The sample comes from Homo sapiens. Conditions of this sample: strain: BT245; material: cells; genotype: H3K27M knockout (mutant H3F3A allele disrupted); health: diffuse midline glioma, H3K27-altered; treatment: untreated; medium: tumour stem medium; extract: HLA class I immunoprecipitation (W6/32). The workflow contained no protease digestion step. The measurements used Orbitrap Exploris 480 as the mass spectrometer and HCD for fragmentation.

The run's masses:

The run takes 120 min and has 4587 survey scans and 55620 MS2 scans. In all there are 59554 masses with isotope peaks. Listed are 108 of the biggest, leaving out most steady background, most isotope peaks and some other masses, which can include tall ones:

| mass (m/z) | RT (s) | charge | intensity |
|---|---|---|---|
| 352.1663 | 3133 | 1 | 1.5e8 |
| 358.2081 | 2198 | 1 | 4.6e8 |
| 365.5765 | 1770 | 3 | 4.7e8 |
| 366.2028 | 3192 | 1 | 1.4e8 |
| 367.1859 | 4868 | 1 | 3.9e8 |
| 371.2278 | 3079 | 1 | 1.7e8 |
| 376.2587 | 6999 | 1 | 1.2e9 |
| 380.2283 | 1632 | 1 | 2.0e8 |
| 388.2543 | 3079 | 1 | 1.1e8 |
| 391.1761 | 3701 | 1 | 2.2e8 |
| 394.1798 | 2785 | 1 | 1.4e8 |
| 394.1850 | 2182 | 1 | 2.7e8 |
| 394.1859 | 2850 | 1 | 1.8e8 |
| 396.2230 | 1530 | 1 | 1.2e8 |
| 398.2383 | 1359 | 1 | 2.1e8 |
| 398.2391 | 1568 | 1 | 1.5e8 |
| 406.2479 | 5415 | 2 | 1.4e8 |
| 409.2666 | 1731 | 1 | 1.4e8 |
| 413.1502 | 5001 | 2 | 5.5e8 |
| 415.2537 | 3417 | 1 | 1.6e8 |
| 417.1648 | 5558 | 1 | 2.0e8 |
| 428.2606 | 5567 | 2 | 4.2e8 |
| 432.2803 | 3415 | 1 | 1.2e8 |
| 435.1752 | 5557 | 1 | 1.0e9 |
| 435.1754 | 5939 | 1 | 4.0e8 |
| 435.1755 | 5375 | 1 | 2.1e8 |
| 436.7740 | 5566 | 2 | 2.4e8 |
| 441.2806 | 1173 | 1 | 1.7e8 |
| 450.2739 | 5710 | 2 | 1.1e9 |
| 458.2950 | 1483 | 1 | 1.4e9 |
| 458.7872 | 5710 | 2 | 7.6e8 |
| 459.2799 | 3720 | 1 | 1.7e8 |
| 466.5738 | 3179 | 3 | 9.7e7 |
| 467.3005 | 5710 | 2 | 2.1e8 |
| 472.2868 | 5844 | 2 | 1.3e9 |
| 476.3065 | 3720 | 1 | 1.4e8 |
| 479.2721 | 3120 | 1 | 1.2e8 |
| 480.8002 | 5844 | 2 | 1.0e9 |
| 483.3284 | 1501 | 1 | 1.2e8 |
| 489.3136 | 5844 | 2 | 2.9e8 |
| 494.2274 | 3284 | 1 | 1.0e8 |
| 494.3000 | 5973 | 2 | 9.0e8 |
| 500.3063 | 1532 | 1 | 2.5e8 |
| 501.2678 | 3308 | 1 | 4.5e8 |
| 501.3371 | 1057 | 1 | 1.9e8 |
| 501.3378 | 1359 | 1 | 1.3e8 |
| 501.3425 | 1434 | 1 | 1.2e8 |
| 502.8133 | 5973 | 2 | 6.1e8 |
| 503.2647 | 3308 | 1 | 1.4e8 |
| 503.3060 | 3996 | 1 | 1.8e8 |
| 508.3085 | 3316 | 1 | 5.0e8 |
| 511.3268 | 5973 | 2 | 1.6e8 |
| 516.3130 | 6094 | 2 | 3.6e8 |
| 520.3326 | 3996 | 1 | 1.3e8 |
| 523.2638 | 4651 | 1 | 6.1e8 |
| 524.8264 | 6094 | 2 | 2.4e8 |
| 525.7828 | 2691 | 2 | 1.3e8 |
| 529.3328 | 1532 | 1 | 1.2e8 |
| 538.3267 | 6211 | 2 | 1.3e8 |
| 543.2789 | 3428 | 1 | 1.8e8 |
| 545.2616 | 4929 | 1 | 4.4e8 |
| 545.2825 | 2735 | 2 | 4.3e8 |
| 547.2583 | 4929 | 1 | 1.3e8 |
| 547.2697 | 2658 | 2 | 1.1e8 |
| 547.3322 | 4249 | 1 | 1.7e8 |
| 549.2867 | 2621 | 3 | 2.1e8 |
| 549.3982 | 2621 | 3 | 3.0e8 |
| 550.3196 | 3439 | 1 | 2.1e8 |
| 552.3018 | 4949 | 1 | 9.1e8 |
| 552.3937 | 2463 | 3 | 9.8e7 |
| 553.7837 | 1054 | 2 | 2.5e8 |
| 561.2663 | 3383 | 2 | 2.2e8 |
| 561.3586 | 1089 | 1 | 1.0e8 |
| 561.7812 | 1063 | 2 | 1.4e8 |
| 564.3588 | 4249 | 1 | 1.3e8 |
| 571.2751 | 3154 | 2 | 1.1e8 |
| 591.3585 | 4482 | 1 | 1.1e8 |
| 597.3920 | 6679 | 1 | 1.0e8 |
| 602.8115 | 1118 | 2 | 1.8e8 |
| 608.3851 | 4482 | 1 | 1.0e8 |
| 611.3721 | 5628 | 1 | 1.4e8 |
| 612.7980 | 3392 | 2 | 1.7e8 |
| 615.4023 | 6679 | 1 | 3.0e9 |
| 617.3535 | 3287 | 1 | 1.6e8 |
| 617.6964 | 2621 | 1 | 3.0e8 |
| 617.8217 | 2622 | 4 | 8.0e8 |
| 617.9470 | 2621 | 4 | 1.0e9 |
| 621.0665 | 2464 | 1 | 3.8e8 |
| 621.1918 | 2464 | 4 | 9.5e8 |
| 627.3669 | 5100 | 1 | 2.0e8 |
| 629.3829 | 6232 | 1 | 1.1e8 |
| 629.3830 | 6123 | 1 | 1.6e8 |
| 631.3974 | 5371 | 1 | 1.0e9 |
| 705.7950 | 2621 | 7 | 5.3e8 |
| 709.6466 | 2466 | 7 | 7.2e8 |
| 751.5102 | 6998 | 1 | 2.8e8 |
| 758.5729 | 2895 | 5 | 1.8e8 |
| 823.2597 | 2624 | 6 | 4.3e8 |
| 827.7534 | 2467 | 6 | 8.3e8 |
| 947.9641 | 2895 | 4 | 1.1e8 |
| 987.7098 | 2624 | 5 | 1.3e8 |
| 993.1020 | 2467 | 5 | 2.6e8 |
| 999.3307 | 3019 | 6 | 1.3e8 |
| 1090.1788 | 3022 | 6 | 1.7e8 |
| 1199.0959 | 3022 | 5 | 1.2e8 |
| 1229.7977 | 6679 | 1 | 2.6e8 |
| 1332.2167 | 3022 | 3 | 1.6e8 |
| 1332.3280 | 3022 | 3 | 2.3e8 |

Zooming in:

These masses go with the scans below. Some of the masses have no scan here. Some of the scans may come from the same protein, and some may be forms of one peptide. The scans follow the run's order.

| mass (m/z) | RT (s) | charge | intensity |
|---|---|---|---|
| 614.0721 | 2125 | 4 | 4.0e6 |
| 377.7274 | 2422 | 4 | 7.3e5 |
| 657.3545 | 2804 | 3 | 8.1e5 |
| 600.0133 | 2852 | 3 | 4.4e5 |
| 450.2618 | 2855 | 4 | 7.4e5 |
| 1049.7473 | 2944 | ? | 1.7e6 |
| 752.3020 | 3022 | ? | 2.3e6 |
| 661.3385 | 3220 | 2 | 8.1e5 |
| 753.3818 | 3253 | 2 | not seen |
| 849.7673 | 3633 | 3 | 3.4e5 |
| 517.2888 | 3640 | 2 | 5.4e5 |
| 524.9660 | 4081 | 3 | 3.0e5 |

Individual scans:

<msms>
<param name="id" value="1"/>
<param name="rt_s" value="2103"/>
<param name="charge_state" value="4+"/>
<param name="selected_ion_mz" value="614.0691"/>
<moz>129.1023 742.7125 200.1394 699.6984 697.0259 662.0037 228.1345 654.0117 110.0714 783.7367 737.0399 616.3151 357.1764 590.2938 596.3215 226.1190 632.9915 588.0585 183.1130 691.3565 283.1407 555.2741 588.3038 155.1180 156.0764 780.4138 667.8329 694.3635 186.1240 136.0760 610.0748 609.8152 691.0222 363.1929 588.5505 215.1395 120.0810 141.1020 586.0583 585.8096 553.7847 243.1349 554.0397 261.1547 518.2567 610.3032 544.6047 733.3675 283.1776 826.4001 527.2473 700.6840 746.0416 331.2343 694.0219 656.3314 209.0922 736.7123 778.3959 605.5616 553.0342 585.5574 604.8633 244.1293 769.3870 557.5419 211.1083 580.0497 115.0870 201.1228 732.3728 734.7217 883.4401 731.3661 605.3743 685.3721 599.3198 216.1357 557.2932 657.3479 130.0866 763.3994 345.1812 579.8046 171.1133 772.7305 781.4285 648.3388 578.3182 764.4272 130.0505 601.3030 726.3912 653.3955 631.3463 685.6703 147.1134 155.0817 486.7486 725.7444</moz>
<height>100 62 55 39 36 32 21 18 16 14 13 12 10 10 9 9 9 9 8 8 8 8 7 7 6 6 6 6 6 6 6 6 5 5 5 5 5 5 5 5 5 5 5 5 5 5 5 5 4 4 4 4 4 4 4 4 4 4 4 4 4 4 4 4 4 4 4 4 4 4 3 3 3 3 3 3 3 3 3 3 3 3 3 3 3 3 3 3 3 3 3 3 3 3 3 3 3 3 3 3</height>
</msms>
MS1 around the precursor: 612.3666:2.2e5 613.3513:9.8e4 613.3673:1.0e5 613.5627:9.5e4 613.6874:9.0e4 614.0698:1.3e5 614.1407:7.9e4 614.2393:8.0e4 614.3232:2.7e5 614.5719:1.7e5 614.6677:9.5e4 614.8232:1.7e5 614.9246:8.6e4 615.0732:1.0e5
Assignment: not identified

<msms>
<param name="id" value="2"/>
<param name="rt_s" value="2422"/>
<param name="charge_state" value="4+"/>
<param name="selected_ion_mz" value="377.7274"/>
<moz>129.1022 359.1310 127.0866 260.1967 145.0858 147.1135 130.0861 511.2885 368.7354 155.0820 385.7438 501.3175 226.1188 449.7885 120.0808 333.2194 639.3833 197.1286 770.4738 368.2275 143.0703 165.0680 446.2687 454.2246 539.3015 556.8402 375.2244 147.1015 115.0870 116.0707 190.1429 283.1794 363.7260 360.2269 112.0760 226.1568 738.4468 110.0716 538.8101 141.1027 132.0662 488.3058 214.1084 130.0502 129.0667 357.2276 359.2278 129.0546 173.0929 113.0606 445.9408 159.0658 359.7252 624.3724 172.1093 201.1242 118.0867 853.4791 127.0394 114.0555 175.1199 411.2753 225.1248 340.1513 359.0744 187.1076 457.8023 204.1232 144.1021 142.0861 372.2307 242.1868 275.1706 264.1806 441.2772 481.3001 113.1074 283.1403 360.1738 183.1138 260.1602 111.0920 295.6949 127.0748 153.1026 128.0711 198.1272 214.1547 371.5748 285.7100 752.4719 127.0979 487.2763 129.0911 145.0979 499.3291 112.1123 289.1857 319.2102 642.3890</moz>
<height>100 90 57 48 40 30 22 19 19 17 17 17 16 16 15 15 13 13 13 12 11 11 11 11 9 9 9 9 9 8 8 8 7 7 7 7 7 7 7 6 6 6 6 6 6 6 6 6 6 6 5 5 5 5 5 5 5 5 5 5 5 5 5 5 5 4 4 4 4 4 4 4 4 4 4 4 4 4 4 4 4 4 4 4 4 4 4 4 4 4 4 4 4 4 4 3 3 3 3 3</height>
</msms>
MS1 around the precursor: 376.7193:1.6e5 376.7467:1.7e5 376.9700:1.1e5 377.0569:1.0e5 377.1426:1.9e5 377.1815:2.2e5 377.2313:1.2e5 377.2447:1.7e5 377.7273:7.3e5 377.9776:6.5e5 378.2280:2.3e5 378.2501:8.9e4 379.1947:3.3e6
Assignment: GPQIDVKGPKLDLK (confidence 0.50); else GPQLDVKGPKLDLK (confidence 0.45)
What each peak is for the leading candidate: a2 (127.0866), y1-H2O (129.1022), y1-NH3 (130.0861), y1 (147.1135), b2 (155.0820), y2-H2O (242.1868), y2 (260.1967), b3 (283.1403), internal-KGP (283.1794), y9^3 (333.2194), y6^2 (357.2276), y3 (375.2244), y7^2 (385.7438), internal-KGPK (411.2753), y8-NH3^2 (441.2772), y8^2 (449.7885), y4 (488.3058), y9^2 (499.3291), y10^2 (556.8402), y7-H2O (752.4719), y7 (770.4738)

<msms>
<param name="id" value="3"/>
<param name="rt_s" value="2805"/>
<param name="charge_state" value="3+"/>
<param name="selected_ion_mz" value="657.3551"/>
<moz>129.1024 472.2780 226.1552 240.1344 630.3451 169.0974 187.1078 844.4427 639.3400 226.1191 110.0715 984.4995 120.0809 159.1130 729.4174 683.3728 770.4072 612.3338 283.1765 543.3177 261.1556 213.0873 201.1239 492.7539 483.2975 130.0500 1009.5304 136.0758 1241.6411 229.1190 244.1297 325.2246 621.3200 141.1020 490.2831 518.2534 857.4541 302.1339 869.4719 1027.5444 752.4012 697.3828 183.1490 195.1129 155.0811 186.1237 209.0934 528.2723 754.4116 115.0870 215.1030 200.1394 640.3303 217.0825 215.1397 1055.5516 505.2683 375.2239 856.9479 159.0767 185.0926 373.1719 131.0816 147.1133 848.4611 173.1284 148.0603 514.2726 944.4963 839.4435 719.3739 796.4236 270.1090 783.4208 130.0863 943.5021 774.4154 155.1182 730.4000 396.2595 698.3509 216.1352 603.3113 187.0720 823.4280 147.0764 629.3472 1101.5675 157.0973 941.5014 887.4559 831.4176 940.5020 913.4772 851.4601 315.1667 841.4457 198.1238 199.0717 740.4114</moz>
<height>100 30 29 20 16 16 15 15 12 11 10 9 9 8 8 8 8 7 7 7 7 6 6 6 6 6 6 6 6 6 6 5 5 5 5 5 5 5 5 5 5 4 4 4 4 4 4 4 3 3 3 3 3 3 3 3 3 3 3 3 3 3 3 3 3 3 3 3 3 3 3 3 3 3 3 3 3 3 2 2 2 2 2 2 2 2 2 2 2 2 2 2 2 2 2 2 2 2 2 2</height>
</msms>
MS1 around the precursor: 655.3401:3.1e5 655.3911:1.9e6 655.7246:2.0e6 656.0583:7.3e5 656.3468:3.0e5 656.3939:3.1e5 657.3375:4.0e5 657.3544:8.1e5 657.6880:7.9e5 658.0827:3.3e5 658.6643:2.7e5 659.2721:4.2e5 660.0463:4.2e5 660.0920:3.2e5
Assignment: VSAPGKSIEASVDVSAPKVE (confidence 0.99)
What each peak is: y1-H2O (130.0500), y1 (148.0603), a2 (159.1130), b2-H2O (169.0974), b2 (187.1078), internal-APG (226.1191), y2-H2O (229.1190), b3-H2O (240.1344), internal-PGK (283.1765), internal-SVD (302.1339), internal-PKV (325.2246), internal-ASVD (373.1719), y3 (375.2239), internal-APKV (396.2595), y4 (472.2780), b11-H2O^2 (505.2683), b11^2 (514.2726), y5 (543.3177), y6-H2O (612.3338), b13^2 (621.3200), y6 (630.3451), y7 (729.4174), y8 (844.4427), b9-H2O (851.4601), y17^2 (856.9479), y17^2 13C (857.4541), b9 (869.4719), b10 (940.5020), b10 13C (941.5014), y9 (943.5021), b11-H2O (1009.5304), b11 (1027.5444), y11 (1101.5675), b13 (1241.6411)

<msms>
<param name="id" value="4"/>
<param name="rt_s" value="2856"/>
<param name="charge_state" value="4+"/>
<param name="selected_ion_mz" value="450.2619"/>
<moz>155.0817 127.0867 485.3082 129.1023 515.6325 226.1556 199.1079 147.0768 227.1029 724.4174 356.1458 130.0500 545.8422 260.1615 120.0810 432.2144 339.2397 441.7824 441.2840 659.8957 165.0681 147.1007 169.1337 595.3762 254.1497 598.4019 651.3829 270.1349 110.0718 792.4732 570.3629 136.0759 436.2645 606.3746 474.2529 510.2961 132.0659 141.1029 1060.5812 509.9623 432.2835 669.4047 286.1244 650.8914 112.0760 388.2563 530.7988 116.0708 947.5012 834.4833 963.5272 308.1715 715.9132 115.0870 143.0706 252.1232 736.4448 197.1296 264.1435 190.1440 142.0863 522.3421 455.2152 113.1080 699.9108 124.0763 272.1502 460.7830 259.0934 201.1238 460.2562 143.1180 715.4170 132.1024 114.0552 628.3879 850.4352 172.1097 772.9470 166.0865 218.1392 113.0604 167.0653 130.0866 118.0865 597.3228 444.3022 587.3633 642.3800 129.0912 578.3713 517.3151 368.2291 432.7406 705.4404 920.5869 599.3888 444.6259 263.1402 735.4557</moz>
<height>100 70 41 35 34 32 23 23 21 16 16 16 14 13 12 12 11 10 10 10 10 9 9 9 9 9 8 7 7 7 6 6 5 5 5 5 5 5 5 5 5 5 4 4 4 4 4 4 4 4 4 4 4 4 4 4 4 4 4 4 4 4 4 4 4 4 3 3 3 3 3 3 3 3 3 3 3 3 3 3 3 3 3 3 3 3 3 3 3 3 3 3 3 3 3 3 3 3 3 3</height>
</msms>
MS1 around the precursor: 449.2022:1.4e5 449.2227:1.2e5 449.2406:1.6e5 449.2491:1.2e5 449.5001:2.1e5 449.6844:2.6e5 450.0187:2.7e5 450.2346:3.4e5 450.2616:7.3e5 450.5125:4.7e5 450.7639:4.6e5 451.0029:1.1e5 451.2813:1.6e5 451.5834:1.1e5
Assignment: GPVPEEVGLKGHLPKLQ (confidence 0.99)
What each peak is: imm(H) (110.0718), a2 (127.0867), y1-NH3 (130.0500), y1 (147.0768), b2 (155.0817), internal-PV-CO (169.1337), internal-PV (197.1296), internal-PE-CO (199.1079), a3 (226.1556), internal-PE (227.1029), b3 (254.1497), internal-EE (259.0934), y2 (260.1615), internal-GHL (308.1715), internal-LPK (339.2397), internal-PEE (356.1458), y6^2 (368.2291), y3 (388.2563), internal-LKGH (436.2645), internal-VPEE (455.2152), y8^2 (460.7830), y4 (485.3082), y14^3 (515.6325), y10^2 (545.8422), y11^2 (595.3762), y12-H2O^2 (650.8914), y12-NH3^2 (651.3829), y12^2 (659.8957), y13-H2O^2 (715.4170), y13-NH3^2 (715.9132), y13^2 (724.4174), y6 (735.4557), y14^2 (772.9470), y7 (792.4732)

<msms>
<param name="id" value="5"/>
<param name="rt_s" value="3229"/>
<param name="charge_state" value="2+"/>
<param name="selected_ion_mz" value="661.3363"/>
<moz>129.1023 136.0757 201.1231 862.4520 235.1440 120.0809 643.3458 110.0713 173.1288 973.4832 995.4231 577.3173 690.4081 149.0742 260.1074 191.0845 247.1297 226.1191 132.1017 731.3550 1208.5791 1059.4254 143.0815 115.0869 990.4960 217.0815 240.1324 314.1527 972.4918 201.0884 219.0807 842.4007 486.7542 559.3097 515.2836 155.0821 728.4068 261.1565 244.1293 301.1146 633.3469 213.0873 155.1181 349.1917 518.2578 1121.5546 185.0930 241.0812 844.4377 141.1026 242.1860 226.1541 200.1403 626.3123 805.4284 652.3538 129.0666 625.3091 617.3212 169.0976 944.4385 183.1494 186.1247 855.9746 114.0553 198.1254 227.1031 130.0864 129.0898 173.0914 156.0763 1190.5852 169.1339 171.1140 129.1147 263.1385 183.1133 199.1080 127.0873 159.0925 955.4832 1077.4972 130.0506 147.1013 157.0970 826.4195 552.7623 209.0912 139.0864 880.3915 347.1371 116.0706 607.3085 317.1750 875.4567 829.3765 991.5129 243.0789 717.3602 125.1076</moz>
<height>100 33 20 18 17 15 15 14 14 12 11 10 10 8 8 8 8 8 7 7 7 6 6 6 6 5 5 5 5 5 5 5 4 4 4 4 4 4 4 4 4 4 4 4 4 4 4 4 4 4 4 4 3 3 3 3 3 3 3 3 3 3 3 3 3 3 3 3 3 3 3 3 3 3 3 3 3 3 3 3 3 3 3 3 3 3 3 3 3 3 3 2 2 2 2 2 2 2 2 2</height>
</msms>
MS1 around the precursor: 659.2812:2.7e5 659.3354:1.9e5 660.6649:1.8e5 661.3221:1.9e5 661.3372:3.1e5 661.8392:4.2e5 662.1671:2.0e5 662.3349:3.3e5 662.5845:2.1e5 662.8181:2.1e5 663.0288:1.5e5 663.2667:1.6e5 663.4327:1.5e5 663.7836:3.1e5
Assignment: LSMQGDLKTTDL (confidence 0.99)
What each peak is: y1 (132.1017), a2 (173.1288), b2-H2O (183.1133), b2 (201.1231), y2 (247.1297), internal-QGD (301.1146), b3-H2O (314.1527), internal-SMQ (347.1371), y9-H2O^2 (486.7542), y10-NH3^2 (552.7623), y5-H2O (559.3097), y5 (577.3173), y6 (690.4081), y7 (805.4284), y8-H2O (844.4377), y8 (862.4520), y9-H2O (972.4918), y9-NH3 (973.4832), y10 (1121.5546), b11 (1190.5852), y11 (1208.5791)

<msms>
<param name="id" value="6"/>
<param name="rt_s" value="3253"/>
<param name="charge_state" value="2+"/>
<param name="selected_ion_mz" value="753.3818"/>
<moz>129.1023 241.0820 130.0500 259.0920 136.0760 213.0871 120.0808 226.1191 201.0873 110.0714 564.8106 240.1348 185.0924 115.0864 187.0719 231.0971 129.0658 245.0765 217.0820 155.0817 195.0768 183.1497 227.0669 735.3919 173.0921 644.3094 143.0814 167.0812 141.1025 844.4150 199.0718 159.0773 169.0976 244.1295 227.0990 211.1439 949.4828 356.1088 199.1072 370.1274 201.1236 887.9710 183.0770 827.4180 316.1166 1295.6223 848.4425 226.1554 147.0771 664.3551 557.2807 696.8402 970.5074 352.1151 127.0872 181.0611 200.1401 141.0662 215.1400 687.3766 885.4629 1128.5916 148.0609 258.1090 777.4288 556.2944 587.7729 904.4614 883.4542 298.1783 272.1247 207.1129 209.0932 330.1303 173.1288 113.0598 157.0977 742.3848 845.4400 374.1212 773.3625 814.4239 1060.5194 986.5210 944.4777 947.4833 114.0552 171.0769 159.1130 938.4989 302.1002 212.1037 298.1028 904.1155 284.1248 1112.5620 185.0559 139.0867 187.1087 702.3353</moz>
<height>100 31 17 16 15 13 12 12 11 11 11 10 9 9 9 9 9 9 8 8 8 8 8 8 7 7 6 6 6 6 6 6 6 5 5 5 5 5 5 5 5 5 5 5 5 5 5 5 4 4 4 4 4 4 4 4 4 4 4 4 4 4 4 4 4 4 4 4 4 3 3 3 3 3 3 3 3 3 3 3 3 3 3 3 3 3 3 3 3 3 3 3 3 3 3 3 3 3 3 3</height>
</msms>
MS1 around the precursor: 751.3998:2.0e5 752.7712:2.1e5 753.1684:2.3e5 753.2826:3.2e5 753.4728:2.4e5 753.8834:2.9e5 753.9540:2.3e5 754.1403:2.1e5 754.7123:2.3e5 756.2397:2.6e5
Assignment: LPSMQGDLKTTDLS (confidence 0.45); else LPSMQGDLKTTDIS (confidence 0.45)
What each peak is for the leading candidate: a2 (183.1497), y2-H2O (201.1236), b2 (211.1439), b3 (298.1783), b5 (557.2807), b12^2 (644.3094), y6 (664.3551), y13^2 (696.8402), y7 (777.4288), y9 (949.4828), b9 (970.5074), y10-NH3 (1060.5194), y12 (1295.6223)

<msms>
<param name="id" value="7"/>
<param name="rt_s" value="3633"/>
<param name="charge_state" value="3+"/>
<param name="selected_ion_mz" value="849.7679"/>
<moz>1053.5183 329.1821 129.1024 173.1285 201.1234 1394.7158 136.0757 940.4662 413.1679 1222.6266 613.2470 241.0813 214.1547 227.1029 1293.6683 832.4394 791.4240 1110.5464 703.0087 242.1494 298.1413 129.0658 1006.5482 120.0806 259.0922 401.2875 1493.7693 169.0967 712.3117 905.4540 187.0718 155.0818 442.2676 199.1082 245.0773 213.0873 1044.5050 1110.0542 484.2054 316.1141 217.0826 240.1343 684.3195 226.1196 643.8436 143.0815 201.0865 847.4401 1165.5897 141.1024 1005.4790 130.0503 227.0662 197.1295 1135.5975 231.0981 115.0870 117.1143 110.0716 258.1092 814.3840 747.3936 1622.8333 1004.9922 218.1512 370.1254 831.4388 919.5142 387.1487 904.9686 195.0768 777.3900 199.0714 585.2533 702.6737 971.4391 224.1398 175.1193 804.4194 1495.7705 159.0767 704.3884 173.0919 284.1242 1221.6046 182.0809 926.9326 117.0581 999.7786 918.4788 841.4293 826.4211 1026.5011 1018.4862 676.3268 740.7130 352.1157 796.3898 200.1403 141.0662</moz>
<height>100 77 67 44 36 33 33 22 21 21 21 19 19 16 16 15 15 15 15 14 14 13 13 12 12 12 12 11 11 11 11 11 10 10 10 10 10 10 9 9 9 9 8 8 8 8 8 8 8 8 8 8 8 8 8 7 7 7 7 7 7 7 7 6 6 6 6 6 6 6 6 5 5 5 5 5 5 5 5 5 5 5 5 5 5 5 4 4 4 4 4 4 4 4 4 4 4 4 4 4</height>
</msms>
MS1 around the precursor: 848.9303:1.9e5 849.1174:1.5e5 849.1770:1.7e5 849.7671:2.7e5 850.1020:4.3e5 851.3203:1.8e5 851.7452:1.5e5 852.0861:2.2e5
Assignment: SLQLPEADAEVTASESKSSTDILR (confidence 0.99)
What each peak is: internal-AS-H2O (141.0662), internal-TA-H2O (155.0818), internal-AS (159.0767), internal-TA (173.0919), a2 (173.1285), y1 (175.1193), internal-AD (187.0718), internal-SE-H2O (199.0714), internal-PE-CO (199.1082), internal-EA (201.0865), b2 (201.1234), internal-LQ-CO (214.1547), internal-SE (217.0826), internal-PE (227.1029), internal-LQ (242.1494), internal-ADA (258.1092), internal-PEA (298.1413), internal-EAD (316.1141), b3 (329.1821), internal-EADA (387.1487), y3 (401.2875), internal-PEAD (413.1679), b4 (442.2676), internal-PEADA (484.2054), internal-PEADAE (613.2470), y6 (704.3884), y14^2 (747.3936), y7 (791.4240), y16^2 (847.4401), y8 (919.5142), y18^2 (940.4662), y19^2 (1004.9922), y9 (1006.5482), y20-H2O^2 (1044.5050), y20^2 (1053.5183), y21^2 (1110.0542), y21^2 13C (1110.5464), y10 (1135.5975), y22-NH3^2 (1165.5897), y23-H2O^2 (1221.6046), y11 (1222.6266), y12 (1293.6683), y13 (1394.7158), y14 (1493.7693), y15 (1622.8333)

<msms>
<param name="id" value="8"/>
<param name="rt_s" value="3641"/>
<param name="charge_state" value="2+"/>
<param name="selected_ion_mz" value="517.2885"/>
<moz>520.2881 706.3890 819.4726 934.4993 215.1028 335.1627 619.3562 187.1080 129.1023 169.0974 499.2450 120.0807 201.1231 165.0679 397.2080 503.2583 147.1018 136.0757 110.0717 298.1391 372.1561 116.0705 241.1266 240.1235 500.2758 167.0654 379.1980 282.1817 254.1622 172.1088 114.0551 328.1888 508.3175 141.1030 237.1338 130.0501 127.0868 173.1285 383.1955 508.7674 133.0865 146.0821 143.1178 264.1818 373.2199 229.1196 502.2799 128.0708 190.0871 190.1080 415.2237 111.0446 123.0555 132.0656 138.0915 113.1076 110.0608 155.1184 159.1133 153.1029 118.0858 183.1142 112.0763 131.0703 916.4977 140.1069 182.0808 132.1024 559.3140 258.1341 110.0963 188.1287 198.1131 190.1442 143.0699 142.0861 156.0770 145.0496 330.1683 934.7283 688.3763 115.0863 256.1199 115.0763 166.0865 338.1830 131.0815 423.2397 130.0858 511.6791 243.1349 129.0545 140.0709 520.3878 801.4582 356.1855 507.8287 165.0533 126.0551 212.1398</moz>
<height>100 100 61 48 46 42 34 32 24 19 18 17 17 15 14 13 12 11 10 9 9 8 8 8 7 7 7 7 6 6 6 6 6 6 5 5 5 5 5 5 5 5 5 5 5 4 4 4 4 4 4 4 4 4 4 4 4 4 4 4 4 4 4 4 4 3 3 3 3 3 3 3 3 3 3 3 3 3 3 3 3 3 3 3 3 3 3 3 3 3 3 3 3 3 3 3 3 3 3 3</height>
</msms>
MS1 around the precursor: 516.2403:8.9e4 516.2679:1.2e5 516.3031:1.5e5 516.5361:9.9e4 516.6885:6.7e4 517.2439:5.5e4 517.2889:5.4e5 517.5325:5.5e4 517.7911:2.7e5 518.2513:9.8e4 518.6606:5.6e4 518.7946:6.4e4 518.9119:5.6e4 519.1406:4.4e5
Assignment: VDLSVPRTF (confidence 0.99)
What each peak is: imm(F) (120.0807), y1 (166.0865), internal-LS-CO (173.1285), internal-LS-H2O (183.1142), a2 (187.1080), internal-LS (201.1231), b2 (215.1028), internal-DL (229.1196), internal-PR (254.1622), b3 (328.1888), b4-H2O (397.2080), b4 (415.2237), y3 (423.2397), y4-H2O (502.2799), y4-NH3 (503.2583), y4 (520.2881), y5 (619.3562), y6-H2O (688.3763), y6 (706.3890), y7-H2O (801.4582), y7 (819.4726), y8-H2O (916.4977), y8 (934.4993)

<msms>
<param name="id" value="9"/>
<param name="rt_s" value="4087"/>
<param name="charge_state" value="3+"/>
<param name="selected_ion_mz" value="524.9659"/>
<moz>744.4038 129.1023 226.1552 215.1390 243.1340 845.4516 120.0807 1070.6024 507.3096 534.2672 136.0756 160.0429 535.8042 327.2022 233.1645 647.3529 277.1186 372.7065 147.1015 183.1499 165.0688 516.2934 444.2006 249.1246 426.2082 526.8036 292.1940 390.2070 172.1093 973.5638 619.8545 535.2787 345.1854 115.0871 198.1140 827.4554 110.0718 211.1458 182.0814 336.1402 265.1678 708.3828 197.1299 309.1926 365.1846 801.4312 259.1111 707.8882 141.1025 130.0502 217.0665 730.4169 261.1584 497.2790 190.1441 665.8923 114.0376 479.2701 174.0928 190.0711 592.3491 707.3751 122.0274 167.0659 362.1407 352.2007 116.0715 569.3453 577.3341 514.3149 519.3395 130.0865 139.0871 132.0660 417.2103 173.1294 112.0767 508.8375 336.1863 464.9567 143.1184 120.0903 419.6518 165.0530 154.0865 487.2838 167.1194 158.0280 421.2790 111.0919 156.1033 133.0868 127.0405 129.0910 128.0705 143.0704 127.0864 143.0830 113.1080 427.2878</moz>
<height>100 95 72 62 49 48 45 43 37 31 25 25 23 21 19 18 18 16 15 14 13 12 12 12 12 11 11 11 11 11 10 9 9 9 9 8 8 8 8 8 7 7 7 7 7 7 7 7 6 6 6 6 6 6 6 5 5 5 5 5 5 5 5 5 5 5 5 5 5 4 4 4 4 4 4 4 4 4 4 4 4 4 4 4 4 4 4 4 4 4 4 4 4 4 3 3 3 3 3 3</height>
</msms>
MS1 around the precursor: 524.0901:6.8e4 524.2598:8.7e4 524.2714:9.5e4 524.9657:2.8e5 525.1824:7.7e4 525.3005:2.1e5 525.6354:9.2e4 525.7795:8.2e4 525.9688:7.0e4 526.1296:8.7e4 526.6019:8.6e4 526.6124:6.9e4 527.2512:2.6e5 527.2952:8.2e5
Assignment: IEFLPKTPIFRPD (confidence 0.99)
What each peak is: imm(F) (120.0807), a2 (215.1390), b2 (243.1340), internal-PKT-H2O (309.1926), internal-PKT (327.2022), y6^2 (372.7065), b3 (390.2070), y8^2 (487.2838), internal-PIFR (514.3149), y9-H2O^2 (526.8036), y4 (534.2672), y9^2 (535.8042), y10^2 (592.3491), y5 (647.3529), y11^2 (665.8923), y6 (744.4038), y7-H2O (827.4554), y7 (845.4516), y8 (973.5638), y9 (1070.6024)

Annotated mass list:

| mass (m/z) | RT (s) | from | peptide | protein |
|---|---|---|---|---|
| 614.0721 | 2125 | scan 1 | unknown | - |
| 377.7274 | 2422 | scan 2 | GPQIDVKGPKLDLK (I or L uncertain) | AHNAK2 |
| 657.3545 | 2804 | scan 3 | VSAPGKSIEASVDVSAPKVE | AHNAK2 |
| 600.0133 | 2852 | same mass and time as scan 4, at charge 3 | GPVPEEVGLKGHLPKLQ | AHNAK2 |
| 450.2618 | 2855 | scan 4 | GPVPEEVGLKGHLPKLQ | AHNAK2 |
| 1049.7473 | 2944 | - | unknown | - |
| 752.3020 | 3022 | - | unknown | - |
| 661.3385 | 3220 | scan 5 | LSMQGDLKTTDL | AHNAK2 |
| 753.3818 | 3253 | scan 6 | LPSMQGDLKTTDLS (I or L uncertain) | AHNAK2 |
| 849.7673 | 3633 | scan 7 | SLQLPEADAEVTASESKSSTDILR | AHNAK2 |
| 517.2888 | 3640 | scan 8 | VDLSVPRTF | AHNAK2 |
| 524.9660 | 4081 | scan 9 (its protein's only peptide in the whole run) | IEFLPKTPIFRPD | CHIC2 (rests on one peptide) |

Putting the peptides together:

- Scans 2, 3, 4, 5, 6, 7 and 8: 7 peptides of Protein AHNAK2 (AHNAK2, Q8IVF2). These scans cover residues 712-723, 933-946, 1034-1047, 1505-1524, 2224-2240, 5247-5270 and 5488-5496 of its 5795 residues.